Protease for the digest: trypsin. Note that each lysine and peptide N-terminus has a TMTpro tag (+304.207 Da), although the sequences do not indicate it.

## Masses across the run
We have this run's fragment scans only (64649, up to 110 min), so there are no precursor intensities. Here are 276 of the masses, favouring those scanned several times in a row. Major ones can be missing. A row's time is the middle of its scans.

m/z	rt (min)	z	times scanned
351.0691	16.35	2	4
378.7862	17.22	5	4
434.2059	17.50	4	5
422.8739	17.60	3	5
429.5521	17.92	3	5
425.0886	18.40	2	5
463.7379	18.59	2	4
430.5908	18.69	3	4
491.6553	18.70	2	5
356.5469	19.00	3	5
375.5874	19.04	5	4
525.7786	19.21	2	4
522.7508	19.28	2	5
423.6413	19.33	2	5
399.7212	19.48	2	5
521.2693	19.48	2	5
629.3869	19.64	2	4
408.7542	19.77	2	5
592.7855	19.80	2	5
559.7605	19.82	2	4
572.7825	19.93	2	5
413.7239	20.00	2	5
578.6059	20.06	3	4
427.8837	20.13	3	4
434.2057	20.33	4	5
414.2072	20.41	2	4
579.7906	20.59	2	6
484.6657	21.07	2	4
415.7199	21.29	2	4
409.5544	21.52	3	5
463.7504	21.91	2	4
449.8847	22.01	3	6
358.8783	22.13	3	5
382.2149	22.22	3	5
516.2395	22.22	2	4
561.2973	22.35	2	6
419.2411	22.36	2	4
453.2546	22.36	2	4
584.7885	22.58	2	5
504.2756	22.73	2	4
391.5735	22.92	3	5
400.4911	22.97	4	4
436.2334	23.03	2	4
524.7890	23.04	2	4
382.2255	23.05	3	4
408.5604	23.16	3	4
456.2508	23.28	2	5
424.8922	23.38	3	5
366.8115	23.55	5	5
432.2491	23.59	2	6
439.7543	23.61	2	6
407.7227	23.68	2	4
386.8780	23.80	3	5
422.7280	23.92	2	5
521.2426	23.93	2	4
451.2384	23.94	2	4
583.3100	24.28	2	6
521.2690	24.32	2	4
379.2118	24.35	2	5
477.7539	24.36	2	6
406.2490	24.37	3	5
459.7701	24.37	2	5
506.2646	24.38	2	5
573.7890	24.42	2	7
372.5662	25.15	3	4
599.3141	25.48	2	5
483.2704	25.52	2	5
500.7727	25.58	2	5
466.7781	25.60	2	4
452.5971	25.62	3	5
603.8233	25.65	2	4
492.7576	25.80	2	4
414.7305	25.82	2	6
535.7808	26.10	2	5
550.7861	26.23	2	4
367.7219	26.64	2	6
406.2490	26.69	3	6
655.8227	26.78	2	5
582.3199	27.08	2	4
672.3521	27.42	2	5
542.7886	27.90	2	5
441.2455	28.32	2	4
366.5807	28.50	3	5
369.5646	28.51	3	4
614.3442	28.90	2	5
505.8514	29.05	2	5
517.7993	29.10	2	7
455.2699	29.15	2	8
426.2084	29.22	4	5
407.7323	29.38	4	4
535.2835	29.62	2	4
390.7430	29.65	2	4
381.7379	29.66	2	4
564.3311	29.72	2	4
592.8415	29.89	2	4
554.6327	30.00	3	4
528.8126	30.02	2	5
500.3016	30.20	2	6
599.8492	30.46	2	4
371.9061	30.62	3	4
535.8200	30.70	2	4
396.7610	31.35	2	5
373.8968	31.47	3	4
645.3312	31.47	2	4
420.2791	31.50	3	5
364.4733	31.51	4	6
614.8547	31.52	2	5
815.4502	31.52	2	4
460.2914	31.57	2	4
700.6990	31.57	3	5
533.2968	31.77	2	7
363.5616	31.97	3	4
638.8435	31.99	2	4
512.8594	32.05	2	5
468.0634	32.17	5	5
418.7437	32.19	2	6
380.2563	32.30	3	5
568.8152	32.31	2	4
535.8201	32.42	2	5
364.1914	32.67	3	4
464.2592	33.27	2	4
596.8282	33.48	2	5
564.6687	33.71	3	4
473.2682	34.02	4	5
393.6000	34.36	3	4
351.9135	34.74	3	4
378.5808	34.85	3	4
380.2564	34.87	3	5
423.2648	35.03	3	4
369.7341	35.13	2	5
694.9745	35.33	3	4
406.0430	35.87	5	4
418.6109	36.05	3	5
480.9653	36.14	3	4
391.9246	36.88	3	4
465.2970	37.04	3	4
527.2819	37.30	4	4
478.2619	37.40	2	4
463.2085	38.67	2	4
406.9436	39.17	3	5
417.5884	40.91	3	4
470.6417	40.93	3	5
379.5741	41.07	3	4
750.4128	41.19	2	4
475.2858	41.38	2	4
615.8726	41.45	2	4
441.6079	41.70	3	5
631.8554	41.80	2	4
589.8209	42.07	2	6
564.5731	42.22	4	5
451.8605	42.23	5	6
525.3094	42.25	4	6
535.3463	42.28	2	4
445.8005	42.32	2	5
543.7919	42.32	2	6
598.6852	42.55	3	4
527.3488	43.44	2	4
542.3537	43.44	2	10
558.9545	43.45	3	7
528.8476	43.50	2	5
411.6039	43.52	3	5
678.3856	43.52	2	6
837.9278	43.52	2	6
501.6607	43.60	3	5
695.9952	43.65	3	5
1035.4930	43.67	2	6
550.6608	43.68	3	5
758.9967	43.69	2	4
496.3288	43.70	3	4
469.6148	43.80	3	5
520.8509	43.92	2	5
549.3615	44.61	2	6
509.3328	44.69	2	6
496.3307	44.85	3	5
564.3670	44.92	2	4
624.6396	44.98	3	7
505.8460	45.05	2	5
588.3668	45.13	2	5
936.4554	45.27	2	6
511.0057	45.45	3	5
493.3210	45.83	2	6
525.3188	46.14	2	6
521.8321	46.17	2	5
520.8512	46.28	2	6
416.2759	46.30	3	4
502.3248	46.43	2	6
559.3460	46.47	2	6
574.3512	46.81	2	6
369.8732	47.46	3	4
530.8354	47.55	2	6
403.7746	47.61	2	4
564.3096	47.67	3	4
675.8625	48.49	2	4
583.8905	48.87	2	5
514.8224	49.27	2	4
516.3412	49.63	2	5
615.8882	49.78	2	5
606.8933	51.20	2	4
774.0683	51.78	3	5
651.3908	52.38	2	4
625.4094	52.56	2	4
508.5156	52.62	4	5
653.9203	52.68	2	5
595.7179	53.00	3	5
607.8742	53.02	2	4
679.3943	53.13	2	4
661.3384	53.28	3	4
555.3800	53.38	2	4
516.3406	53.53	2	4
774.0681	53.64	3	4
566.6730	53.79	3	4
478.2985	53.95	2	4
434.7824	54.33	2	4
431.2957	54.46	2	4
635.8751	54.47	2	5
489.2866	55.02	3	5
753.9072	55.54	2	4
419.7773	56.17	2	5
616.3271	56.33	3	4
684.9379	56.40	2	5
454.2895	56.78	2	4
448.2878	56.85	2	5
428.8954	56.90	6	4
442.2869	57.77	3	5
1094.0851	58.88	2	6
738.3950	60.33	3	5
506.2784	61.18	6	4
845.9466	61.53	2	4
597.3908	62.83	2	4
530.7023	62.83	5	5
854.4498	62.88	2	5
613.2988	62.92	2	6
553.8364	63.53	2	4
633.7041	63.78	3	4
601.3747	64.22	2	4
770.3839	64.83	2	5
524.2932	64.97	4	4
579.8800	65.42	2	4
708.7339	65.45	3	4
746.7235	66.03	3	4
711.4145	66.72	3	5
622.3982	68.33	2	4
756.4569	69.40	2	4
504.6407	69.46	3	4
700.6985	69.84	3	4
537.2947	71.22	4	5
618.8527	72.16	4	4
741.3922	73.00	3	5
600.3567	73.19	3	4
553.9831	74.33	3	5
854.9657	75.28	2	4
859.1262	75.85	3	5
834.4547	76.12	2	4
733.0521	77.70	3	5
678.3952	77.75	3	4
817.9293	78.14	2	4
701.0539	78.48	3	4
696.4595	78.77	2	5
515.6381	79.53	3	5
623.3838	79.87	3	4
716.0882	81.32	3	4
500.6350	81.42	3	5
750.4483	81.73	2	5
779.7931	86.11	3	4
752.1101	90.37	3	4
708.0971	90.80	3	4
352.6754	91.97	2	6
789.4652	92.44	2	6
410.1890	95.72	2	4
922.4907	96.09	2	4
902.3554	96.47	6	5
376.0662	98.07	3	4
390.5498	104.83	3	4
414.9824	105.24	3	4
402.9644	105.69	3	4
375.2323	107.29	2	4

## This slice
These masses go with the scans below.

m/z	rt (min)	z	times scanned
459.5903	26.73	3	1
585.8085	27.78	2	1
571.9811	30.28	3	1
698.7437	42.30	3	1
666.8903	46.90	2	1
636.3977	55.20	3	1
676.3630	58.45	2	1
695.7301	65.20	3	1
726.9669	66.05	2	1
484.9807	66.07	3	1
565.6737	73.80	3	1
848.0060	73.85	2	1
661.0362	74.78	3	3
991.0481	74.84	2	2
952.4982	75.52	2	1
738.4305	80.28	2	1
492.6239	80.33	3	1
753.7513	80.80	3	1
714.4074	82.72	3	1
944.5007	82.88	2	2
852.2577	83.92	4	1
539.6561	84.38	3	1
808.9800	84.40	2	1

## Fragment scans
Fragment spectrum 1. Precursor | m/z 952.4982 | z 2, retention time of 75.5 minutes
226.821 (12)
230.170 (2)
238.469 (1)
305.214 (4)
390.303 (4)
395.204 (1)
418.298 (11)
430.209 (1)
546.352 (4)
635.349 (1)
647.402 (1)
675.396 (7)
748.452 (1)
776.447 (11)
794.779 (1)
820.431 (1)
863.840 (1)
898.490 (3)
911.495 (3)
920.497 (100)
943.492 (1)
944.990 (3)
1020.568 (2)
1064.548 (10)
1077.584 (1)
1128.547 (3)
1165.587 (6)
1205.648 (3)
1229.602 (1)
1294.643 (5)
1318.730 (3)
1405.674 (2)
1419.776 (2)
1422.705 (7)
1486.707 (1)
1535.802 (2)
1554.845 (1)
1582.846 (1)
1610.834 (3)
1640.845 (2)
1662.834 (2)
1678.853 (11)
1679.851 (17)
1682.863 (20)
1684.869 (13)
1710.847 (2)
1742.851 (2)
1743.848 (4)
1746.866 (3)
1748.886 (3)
Proposed peptide: LQETPFGQLTYM[+15.9949]R (firm)
Fragment matches:
ion	m/z
y9	1128.547
y10	1229.602
y12	1486.707
b1	418.298
b2	546.352
b3	675.396
b4	776.447
b6	1020.568
b7	1077.584
b8	1205.648
b9	1318.730
b10	1419.776
b11	1582.846
y5-CH4SO	635.349
y7-CH4SO	820.431
y9-CH4SO	1064.548
y11-CH4SO	1294.643
y12-CH4SO	1422.705
a1	390.303
a3	647.402
a4	748.452
a11	1554.845
p-CH4SO(2+)	920.497
p-H2O(2+)	943.492
cleaved tag	305.214

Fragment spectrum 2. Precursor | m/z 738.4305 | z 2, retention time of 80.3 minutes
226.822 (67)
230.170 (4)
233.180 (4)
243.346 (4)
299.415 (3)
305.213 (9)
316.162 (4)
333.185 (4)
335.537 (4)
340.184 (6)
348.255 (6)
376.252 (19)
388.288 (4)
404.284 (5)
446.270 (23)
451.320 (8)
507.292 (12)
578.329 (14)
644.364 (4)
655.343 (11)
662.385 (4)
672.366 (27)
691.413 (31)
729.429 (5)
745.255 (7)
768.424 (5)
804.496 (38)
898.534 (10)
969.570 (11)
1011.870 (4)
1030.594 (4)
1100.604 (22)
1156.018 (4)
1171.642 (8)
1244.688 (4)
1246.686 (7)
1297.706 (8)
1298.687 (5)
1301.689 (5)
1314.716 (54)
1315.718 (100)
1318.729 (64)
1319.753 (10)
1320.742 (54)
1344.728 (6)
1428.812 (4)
Proposed peptide: AMALIPEIGTR (firm)
Fragment matches:
ion	m/z
y3	333.185
y4	446.270
y6	672.366
y8	898.534
y9	969.570
y10	1100.604
b1	376.252
b2	507.292
b3	578.329
b4	691.413
b5	804.496
b7	1030.594
y3-NH3	316.162
y6-NH3	655.343
y7-NH3	768.424
a1	348.255
p-H2O(2+)	729.429
internal IPE	340.184
cleaved tag	305.213

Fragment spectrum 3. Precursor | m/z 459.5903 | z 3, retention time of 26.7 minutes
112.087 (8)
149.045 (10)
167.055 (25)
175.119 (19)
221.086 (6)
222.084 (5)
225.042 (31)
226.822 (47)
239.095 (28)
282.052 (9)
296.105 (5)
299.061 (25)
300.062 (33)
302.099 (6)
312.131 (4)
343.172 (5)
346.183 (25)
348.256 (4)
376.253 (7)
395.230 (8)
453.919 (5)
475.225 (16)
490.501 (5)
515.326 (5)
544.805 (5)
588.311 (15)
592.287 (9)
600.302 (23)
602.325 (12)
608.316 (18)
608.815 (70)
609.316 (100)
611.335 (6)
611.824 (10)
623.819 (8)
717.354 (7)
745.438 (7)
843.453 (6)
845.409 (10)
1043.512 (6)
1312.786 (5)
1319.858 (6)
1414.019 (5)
Proposed peptide: ARQELEGNR (firm)
Fragment matches:
ion	m/z
y1	175.119
y3	346.183
y4	475.225
y5	588.311
y6	717.354
y7	845.409
b1	376.253
b4(2+)	395.230
b7(2+)	544.805
b2-NH3	515.326
a1	348.256
p-NH3(3+)	453.919
imm R-NH3	112.087

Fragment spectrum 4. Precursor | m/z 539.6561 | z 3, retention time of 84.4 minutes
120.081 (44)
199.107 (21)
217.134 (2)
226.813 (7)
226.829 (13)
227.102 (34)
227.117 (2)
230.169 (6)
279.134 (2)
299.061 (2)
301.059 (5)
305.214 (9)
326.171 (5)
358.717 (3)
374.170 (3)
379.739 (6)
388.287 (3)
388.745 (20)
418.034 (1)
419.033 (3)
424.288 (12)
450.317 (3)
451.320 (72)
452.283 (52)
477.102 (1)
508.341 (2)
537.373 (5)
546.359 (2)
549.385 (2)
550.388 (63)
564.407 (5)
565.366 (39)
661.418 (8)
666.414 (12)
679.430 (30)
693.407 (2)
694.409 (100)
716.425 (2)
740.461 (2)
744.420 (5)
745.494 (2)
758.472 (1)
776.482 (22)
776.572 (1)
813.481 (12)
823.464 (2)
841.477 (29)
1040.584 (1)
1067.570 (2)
Proposed peptide: FIEFPEVK (firm)
Fragment matches:
ion	m/z
y1	451.320
y2	550.388
y3	679.430
y4	776.482
y4(2+)	388.745
b1	452.283
b2	565.366
b3	694.409
b4	841.477
b6	1067.570
y3-H2O	661.418
y4-H2O	758.472
y4-H2O(2+)	379.739
b4-H2O	823.464
a1	424.288
a2	537.373
a3	666.414
a4	813.481
internal PE-CO	199.107
internal PE	227.102
internal PEV	326.171
internal EFP	374.170
imm F	120.081
cleaved tag	305.214

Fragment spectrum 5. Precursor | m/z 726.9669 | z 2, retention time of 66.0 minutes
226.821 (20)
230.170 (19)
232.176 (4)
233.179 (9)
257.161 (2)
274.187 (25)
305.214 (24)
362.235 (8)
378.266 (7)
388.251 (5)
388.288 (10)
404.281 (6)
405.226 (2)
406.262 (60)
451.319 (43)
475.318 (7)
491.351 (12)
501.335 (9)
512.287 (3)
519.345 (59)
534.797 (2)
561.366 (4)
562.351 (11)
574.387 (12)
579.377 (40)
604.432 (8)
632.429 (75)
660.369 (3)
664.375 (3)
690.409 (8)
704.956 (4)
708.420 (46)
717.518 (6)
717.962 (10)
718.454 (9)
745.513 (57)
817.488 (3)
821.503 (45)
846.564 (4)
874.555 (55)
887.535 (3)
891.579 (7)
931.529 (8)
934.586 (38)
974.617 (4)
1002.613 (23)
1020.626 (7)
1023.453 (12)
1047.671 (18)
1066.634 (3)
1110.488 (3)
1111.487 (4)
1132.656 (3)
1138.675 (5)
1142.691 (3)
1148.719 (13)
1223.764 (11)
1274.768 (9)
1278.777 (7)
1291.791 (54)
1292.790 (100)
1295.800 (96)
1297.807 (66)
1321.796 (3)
Proposed peptide: TILLEQK (firm)
Fragment matches:
ion	m/z
y1	451.319
y2	579.377
y3	708.420
y4	821.503
y5	934.586
y6	1047.671
b1	406.262
b2	519.345
b3	632.429
b4	745.513
b5	874.555
b6	1002.613
y2-H2O	561.366
y2-NH3	562.351
y3-H2O	690.409
b2-H2O	501.335
a1	378.266
a2	491.351
a3	604.432
a4	717.518
a5	846.564
a6	974.617
p-H2O(2+)	717.962
p-NH3(2+)	718.454
cleaved tag	305.214

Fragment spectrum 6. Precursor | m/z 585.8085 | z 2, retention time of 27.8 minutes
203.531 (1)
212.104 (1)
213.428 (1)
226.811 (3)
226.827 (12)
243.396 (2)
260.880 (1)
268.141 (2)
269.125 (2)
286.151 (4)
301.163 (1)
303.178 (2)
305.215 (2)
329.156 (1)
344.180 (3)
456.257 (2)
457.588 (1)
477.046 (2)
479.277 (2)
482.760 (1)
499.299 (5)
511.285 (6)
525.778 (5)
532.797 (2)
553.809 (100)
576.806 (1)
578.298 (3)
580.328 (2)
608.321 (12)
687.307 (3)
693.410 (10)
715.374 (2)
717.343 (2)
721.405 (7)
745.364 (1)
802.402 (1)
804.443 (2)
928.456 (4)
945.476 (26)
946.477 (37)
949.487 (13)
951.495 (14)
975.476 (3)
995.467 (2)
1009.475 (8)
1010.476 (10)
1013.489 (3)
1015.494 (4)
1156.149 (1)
Proposed peptide: SSEIM[+15.9949]QR (good)
Fragment matches:
ion	m/z
y2	303.178
b2	479.277
b3	608.321
b4	721.405
y2-NH3	286.151
y4-CH4SO	499.299
y6-CH4SO	715.374
b5-CH4SO	804.443
a3	580.328
a4	693.410
p-CH4SO(2+)	553.809
p-H2O(2+)	576.806
cleaved tag	305.215

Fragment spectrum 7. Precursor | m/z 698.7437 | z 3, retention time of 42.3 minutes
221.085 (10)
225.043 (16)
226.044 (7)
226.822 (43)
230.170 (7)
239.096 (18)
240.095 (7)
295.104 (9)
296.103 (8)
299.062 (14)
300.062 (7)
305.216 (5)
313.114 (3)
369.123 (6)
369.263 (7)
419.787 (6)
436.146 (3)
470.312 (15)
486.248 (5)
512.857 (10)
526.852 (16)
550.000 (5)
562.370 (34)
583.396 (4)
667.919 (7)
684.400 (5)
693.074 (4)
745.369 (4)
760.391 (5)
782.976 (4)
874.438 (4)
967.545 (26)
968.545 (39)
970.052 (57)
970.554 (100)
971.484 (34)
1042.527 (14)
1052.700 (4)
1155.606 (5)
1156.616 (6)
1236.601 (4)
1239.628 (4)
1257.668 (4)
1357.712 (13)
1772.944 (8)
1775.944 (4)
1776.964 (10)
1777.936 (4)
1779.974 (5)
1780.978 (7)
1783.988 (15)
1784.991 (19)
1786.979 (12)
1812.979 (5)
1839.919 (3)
Proposed peptide: KTTLAPNTQTASPR (firm)
Fragment matches:
ion	m/z
y7	760.391
y8	874.438
y9	971.484
y9(2+)	486.248
y10	1042.527
y11	1155.606
y13	1357.712
b1(2+)	369.263
b2(2+)	419.787
b3(2+)	470.312
b4	1052.700
b4(2+)	526.852
b5(2+)	562.370
b7(2+)	667.919
y12-NH3	1239.628
p-NH3(3+)	693.074
cleaved tag	305.216
y11+i	1156.616

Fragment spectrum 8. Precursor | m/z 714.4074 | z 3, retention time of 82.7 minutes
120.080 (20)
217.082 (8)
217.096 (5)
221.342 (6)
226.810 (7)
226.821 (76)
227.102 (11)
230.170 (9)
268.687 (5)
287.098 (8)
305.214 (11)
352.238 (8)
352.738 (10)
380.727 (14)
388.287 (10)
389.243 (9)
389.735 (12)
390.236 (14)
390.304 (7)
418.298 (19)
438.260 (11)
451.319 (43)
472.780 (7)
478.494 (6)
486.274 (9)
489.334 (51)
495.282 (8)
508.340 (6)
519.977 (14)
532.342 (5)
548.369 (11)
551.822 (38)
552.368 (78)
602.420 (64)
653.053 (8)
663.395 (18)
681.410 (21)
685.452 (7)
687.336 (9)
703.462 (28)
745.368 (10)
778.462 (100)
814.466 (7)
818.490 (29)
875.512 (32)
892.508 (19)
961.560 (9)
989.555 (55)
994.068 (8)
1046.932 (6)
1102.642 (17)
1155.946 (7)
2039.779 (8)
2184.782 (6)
Proposed peptide: LALTDGNLFNPQ[+0.9840]TK (firm)
Fragment matches:
ion	m/z
y1	451.319
y2	552.368
y3	681.410
y4	778.462
y4(2+)	389.735
y5	892.508
b1	418.298
b2	489.334
b3	602.420
b4	703.462
b5	818.490
b6	875.512
b7	989.555
b8	1102.642
y3-H2O	663.395
y4-H2O(2+)	380.727
b4-H2O	685.452
a1	390.304
a7	961.560
internal TD	217.082
internal PQ[+0.9840]	227.102
internal DGN	287.098
imm F	120.080
cleaved tag	305.214

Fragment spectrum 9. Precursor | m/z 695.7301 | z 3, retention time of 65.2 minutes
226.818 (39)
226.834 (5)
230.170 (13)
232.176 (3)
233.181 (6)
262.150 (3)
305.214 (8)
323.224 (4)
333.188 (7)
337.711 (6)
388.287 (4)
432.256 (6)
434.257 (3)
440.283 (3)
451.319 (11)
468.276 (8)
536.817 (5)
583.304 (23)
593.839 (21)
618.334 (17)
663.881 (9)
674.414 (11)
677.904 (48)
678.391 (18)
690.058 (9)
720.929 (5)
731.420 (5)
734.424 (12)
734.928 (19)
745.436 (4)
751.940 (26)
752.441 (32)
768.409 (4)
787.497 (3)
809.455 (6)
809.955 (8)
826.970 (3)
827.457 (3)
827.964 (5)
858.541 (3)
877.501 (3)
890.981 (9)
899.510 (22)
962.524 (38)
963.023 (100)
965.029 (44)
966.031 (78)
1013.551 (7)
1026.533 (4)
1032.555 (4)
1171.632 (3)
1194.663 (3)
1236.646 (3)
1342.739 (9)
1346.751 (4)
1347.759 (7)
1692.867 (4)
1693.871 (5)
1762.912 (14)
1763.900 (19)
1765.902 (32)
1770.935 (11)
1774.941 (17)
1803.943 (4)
Proposed peptide: YDGKNPAIWVASR (firm)
Fragment matches:
ion	m/z
y2	262.150
y3	333.188
y4	432.256
y5	618.334
y6	731.420
y8	899.510
y9	1013.551
y11(2+)	751.940
y12(2+)	809.455
b1	468.276
b2	583.304
b4(2+)	536.817
b5(2+)	593.839
b8(2+)	734.424
b9(2+)	827.457
a1	440.283
p-NH3(3+)	690.058
cleaved tag	305.214
b8(2+)+i	734.928
y11(2+)+i	752.441
y12(2+)+i	809.955
b9(2+)+i	827.964

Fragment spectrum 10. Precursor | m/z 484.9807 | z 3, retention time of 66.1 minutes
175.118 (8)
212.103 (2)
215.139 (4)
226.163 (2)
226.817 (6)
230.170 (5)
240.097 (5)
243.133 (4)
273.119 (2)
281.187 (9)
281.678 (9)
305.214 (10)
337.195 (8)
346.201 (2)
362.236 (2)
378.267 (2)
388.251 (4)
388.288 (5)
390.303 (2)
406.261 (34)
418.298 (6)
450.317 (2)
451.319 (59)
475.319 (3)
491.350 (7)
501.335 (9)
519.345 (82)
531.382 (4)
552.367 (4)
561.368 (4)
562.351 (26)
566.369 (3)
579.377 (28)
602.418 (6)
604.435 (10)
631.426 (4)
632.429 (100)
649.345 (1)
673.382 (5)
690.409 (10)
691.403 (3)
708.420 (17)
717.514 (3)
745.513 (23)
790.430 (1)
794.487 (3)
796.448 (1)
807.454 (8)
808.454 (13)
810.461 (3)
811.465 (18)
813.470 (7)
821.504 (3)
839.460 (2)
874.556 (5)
The same neutral mass as scan 5, in a different charge state and at about the same time. Shared peaks include that scan's b2, b3, b4, b5, y1, y2, y3 and y4.
Proposed peptide: TILLEQK (firm)
Fragment matches:
ion	m/z
y1	451.319
y1(2+)	226.163
y2	579.377
y3	708.420
y4	821.504
b1	406.261
b2	519.345
b3	632.429
b4	745.513
b5	874.556
y2-H2O	561.368
y2-NH3	562.351
y2-NH3(2+)	281.678
y3-H2O	690.409
y3-NH3(2+)	346.201
b2-H2O	501.335
a1	378.267
a2	491.350
a3	604.435
a4	717.514
internal LE-CO	215.139
internal LE	243.133
cleaved tag	305.214

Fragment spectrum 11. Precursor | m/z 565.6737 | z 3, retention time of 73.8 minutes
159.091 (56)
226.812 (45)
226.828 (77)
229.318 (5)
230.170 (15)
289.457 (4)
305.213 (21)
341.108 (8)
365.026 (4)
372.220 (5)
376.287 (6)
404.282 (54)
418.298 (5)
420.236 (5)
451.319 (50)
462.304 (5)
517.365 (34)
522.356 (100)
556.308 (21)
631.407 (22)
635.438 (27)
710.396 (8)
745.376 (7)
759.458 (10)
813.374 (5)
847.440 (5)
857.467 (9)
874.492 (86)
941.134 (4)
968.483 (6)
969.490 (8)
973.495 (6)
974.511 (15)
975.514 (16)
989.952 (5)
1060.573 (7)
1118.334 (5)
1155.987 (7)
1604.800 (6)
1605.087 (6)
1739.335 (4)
Proposed peptide: VINQDWIAK (firm)
Fragment matches:
ion	m/z
y1	451.319
y2	522.356
y3	635.438
b1	404.282
b2	517.365
b3	631.407
b4	759.458
b5	874.492
b6	1060.573
b5-NH3	857.467
a1	376.287
imm W	159.091
cleaved tag	305.213

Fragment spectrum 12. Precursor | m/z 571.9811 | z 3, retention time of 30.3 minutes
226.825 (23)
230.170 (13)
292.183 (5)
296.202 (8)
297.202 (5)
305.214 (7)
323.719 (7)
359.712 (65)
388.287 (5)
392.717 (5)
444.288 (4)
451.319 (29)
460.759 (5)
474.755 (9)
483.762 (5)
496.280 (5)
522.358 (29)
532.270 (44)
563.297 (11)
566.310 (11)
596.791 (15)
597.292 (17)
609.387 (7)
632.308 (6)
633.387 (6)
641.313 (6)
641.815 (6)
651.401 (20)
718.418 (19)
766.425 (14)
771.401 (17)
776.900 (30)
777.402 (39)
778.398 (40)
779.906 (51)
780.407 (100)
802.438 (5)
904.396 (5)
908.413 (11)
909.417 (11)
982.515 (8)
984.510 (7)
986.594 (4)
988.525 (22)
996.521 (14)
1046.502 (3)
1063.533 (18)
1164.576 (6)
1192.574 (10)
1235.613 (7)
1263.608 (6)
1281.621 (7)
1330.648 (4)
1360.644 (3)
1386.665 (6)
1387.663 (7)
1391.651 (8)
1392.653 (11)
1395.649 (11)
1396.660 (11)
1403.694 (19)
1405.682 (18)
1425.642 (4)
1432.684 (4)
Proposed peptide: RAADTEDEAK (firm)
Fragment matches:
ion	m/z
y1	451.319
y2	522.358
y3	651.401
y4	766.425
y6	996.521
b4	718.418
b4(2+)	359.712
b6(2+)	474.755
b7	1063.533
b7(2+)	532.270
b8	1192.574
b8(2+)	596.791
b9	1263.608
b9(2+)	632.308
y3-H2O	633.387
y8-H2O	1164.576
y9-H2O	1235.613
b5-NH3	802.438
b7-NH3	1046.502
p-NH3(3+)	566.310
cleaved tag	305.214
b8(2+)+i	597.292

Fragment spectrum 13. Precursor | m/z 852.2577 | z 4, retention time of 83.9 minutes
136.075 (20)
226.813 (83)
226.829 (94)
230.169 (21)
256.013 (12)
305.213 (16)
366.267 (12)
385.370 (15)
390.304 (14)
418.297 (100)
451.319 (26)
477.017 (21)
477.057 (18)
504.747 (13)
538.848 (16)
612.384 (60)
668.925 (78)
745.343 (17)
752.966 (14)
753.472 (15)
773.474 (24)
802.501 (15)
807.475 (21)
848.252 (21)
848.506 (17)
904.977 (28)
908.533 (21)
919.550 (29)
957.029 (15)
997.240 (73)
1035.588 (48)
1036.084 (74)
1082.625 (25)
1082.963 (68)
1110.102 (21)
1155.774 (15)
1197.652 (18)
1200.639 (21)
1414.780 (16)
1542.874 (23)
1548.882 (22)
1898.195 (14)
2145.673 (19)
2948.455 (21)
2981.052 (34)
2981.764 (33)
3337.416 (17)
Proposed peptide: IPKEFIPAVEEGFKEQTVK (good)
Fragment matches:
ion	m/z
y1	451.319
y5	908.533
y13(2+)	1035.588
b1	418.297
b4(2+)	538.848
b5(2+)	612.384
b6(2+)	668.925
b8(2+)	752.966
b9(2+)	802.501
a1	390.304
internal PKEFI	919.550
cleaved tag	305.213
b8(2+)+i	753.472
y13(2+)+i	1036.084

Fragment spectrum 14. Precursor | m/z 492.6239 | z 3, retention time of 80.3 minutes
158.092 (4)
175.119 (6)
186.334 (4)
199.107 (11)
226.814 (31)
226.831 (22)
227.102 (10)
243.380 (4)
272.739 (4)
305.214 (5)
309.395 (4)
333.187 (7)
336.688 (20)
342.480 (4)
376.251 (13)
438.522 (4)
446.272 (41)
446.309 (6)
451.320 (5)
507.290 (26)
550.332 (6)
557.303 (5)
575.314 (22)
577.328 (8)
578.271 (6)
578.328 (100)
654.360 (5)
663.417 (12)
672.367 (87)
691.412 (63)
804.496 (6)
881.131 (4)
Same neutral mass as scan 2, in a different charge state and at about the same time. The peaks in common include that scan's b1, b2, b3, b4, b5, y3, y4 and y6.
Proposed peptide: AMALIPEIGTR (firm)
Fragment matches:
ion	m/z
y1	175.119
y3	333.187
y4	446.272
y5	575.314
y6	672.367
y6(2+)	336.688
b1	376.251
b2	507.290
b3	578.328
b4	691.412
b5	804.496
y1-NH3	158.092
y5-H2O	557.303
y6-H2O	654.360
a3	550.332
a4	663.417
internal PE-CO	199.107
internal PE	227.102
cleaved tag	305.214

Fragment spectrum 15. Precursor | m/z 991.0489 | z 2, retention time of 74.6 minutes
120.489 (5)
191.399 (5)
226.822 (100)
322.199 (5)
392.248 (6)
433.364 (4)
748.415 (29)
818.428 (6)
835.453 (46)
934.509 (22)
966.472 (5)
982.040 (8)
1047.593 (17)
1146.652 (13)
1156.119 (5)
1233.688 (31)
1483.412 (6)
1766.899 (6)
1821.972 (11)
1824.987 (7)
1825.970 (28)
Proposed peptide: SQLDWLVPHQANLR (good)
Fragment matches:
ion	m/z
y7	835.453
y10	1233.688
b1	392.248
b4	748.415
b5	934.509
b6	1047.593
b7	1146.652
y7-NH3	818.428
p-H2O(2+)	982.040

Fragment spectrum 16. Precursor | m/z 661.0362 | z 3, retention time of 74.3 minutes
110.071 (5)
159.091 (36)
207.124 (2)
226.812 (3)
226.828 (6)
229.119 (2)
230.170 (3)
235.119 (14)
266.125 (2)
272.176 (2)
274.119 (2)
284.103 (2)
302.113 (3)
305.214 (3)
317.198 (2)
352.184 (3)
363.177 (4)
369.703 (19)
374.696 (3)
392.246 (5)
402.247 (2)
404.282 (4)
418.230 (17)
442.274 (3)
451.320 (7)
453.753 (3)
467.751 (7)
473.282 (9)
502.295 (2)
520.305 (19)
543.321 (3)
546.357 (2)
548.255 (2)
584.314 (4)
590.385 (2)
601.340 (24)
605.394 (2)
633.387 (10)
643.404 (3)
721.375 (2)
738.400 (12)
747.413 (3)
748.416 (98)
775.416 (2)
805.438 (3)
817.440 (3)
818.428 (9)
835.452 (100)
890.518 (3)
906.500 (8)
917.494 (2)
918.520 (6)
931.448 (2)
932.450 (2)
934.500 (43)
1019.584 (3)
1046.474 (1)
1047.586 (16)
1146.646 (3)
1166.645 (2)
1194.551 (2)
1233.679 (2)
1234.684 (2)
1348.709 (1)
The same neutral mass as scan 15, in a different charge state and at about the same time. Recurring here: scan 15's b1, b4, b5, b6, b7, y7 and y10.
Proposed peptide: SQLDWLVPHQANLR (firm)
Fragment matches:
ion	m/z
y3	402.247
y4	473.282
y5	601.340
y6	738.400
y6(2+)	369.703
y7	835.452
y7(2+)	418.230
y10	1233.679
y11	1348.709
b1	392.246
b2	520.305
b3	633.387
b4	748.416
b5	934.500
b6	1047.586
b7	1146.646
y5-NH3	584.314
y6-NH3	721.375
y7-NH3	818.428
y8-NH3	917.494
b2-H2O	502.295
a3	605.394
a5	906.500
a6	1019.584
internal PH-CO	207.124
internal LD	229.119
internal PH	235.119
internal HQ	266.125
internal DW-CO	274.119
internal DW	302.113
internal PHQ	363.177
internal PHQAN	548.255
imm H	110.071
imm W	159.091
cleaved tag	305.214
y10+i	1234.684

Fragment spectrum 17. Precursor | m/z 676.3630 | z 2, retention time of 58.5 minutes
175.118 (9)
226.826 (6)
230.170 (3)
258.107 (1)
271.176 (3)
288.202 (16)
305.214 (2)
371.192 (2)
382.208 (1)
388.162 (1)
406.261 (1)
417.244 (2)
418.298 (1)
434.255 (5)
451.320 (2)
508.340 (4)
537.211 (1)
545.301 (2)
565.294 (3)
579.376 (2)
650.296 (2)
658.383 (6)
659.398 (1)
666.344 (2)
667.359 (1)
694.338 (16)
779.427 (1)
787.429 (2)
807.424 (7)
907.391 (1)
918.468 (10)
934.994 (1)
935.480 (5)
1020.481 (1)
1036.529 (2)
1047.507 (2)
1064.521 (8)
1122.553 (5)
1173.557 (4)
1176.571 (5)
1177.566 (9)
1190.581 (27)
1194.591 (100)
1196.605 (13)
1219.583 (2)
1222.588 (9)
Proposed peptide: EMEIQELR (firm)
Fragment matches:
ion	m/z
y1	175.118
y2	288.202
y3	417.244
y4	545.301
y5	658.383
y6	787.429
y7	918.468
b1	434.255
b2	565.294
b3	694.338
b4	807.424
b5	935.480
b6	1064.521
y2-NH3	271.176
a1	406.261
a3	666.344
a4	779.427
a6	1036.529
p-H2O(2+)	667.359
internal EIQ	371.192
cleaved tag	305.214

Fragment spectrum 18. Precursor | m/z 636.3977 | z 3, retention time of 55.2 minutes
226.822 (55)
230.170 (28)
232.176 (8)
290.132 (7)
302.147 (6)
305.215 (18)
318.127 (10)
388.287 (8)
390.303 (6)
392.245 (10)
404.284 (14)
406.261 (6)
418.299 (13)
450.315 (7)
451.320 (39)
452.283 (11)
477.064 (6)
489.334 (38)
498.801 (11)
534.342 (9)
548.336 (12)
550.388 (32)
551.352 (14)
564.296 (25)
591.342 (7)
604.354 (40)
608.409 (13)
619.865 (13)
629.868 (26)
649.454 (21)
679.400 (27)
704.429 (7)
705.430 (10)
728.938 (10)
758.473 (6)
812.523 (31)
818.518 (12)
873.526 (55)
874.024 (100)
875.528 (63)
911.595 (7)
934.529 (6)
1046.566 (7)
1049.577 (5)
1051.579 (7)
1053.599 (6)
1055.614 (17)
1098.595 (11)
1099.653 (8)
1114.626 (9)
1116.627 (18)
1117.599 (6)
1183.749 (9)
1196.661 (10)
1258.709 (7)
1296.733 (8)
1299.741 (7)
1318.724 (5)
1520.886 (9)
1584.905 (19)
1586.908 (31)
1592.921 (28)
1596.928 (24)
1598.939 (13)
Proposed peptide: SGDKVYVVK (firm)
Fragment matches:
ion	m/z
y1	451.320
y2	550.388
y3	649.454
y4	812.523
y5	911.595
y8(2+)	758.473
b1	392.245
b3	564.296
b4(2+)	498.801
b5(2+)	548.336
b6(2+)	629.868
b7(2+)	679.400
b8(2+)	728.938
internal GDKV	704.429
cleaved tag	305.215

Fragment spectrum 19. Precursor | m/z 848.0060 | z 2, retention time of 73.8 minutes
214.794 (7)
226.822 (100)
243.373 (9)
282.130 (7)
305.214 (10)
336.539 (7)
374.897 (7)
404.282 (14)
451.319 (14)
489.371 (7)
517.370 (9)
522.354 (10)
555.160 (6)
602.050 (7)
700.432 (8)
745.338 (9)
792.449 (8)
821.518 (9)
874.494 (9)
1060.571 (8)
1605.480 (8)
Same neutral mass as scan 11, in a different charge state and at about the same time. Recurring here: scan 11's b1, b2, b5, b6, y1 and y2.
Proposed peptide: VINQDWIAK (firm)
Fragment matches:
ion	m/z
y1	451.319
y2	522.354
y4	821.518
b1	404.282
b2	517.370
b5	874.494
b6	1060.571
a2	489.371
cleaved tag	305.214

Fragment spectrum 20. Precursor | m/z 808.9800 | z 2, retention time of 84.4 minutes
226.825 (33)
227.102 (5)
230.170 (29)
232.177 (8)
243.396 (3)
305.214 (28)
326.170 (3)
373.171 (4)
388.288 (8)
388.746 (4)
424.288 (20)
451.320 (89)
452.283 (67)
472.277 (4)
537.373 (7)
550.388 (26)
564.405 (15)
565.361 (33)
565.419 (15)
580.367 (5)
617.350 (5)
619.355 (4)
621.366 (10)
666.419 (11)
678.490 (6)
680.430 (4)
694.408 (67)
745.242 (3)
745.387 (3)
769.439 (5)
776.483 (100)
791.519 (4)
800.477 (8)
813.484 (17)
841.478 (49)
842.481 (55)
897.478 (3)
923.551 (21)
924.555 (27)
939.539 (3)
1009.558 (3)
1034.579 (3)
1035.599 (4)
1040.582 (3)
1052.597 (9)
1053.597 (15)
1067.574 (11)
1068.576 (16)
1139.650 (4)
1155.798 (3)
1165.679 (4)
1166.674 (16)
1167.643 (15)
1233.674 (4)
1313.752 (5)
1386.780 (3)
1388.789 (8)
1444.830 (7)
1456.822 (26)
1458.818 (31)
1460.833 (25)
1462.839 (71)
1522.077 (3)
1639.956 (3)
The same neutral mass as scan 4, at another charge and at about the same time. Shared peaks include that scan's b1, b3, b4, b6, y1, y2, y4 and y4(2+).
Proposed peptide: FIEFPEVK (firm)
Fragment matches:
ion	m/z
y1	451.320
y2	550.388
y4	776.483
y4(2+)	388.746
y5	923.551
y6	1052.597
y7	1165.679
b1	452.283
b3	694.408
b4	841.478
b6	1067.574
y6-H2O	1034.579
a1	424.288
a2	537.373
a3	666.419
a4	813.484
internal PE	227.102
internal PEV	326.170
cleaved tag	305.214

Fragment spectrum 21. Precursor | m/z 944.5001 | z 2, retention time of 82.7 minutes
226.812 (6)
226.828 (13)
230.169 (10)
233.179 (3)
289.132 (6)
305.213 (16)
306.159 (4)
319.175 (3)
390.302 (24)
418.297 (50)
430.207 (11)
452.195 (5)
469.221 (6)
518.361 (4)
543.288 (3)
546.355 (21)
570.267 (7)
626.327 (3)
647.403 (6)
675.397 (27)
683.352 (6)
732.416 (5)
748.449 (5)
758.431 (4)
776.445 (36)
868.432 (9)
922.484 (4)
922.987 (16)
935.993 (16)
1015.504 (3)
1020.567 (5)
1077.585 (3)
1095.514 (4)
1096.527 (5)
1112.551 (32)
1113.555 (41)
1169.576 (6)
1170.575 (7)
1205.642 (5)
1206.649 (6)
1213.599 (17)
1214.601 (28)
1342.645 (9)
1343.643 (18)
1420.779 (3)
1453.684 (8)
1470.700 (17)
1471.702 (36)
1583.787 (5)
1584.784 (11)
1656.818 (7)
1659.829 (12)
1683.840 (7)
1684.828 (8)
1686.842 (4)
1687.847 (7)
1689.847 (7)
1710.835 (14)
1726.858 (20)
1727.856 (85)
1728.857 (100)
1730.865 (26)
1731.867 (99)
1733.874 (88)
Relative to scan 1, the neutral mass is about 16.00 Da lighter. Shared peaks include that scan's b1, b2, b3, b4, b6, b7 and b8. Shifted by that mass: scan 1's y9 to 1112.551, y10 to 1213.599, y12 to 1470.700.
Proposed peptide: LQETPFGQLTYMR (firm)
Fragment matches:
ion	m/z
y2	306.159
y3	469.221
y4	570.267
y5	683.352
y7	868.432
y8	1015.504
y9	1112.551
y10	1213.599
y11	1342.645
y12	1470.700
b1	418.297
b2	546.355
b3	675.397
b4	776.445
b6	1020.567
b7	1077.585
b8	1205.642
y2-NH3	289.132
y3-NH3	452.195
y12-NH3	1453.684
b4-H2O	758.431
a1	390.302
a2	518.361
a3	647.403
a4	748.449
p-NH3(2+)	935.993
internal PFGQ	430.207
internal PFGQL	543.288
cleaved tag	305.213
y9+i	1113.555
b8+i	1206.649

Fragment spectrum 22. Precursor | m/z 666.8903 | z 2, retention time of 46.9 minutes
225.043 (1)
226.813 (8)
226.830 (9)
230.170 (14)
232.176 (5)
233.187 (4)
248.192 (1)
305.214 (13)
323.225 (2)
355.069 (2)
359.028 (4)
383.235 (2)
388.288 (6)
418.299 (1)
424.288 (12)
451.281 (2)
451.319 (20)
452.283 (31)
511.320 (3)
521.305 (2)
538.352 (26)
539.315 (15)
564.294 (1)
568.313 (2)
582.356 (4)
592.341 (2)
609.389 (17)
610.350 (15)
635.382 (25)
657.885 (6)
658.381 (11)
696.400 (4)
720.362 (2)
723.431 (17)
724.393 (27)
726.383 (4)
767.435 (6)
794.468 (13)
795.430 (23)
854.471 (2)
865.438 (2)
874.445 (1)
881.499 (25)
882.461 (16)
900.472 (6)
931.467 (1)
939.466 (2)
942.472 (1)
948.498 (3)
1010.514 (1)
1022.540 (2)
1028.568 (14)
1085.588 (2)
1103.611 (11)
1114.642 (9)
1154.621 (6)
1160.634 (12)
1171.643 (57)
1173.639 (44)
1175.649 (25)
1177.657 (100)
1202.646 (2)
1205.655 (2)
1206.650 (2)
Proposed peptide: FSANASK (firm)
Fragment matches:
ion	m/z
y1	451.319
y2	538.352
y3	609.389
y4	723.431
y5	794.468
y6	881.499
b1	452.283
b2	539.315
b3	610.350
b4	724.393
b5	795.430
b6	882.461
b2-H2O	521.305
b3-H2O	592.341
b6-NH3	865.438
a1	424.288
a2	511.320
a3	582.356
a4	696.400
a5	767.435
a6	854.471
p-H2O(2+)	657.885
p-NH3(2+)	658.381
cleaved tag	305.214

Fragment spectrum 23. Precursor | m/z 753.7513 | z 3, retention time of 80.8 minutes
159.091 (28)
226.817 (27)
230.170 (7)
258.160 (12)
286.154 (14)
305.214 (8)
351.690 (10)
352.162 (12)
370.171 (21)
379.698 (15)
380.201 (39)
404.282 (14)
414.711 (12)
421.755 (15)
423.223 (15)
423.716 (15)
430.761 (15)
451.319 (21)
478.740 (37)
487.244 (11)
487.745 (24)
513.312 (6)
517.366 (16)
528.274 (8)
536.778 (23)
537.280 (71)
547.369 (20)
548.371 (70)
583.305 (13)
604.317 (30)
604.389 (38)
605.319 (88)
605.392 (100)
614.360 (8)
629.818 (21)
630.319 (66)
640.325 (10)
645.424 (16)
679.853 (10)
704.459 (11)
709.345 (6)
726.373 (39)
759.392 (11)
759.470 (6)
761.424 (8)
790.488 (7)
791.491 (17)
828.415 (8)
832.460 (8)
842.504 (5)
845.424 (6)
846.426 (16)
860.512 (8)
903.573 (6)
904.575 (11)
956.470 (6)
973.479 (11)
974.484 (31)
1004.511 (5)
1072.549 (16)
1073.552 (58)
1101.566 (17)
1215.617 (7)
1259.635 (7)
Proposed peptide: VIQNTLANPGDAFTGPLAR (good)
Fragment matches:
ion	m/z
y5	513.312
y6	614.360
y7	761.424
y8	832.460
y10	1004.511
y11	1101.566
y12	1215.617
b1	404.282
b2	517.366
b3	645.424
b4	759.470
b5	860.512
b5-H2O	842.504
cleaved tag	305.214

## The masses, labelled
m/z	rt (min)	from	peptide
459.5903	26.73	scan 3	ARQELEGNR
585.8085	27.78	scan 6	SSEIM[+15.9949]QR
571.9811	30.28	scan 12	RAADTEDEAK
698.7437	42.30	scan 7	KTTLAPNTQTASPR
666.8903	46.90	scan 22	FSANASK
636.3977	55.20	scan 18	SGDKVYVVK
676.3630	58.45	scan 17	EMEIQELR
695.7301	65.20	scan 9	YDGKNPAIWVASR
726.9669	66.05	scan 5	TILLEQK
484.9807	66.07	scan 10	TILLEQK
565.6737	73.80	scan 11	VINQDWIAK
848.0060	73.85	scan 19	VINQDWIAK
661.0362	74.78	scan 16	SQLDWLVPHQANLR
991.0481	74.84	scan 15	SQLDWLVPHQANLR
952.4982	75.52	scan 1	LQETPFGQLTYM[+15.9949]R
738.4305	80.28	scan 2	AMALIPEIGTR
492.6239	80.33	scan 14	AMALIPEIGTR
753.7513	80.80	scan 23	VIQNTLANPGDAFTGPLAR
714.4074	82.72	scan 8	LALTDGNLFNPQ[+0.9840]TK
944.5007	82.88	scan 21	LQETPFGQLTYMR
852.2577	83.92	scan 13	IPKEFIPAVEEGFKEQTVK
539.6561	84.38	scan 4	FIEFPEVK
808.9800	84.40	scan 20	FIEFPEVK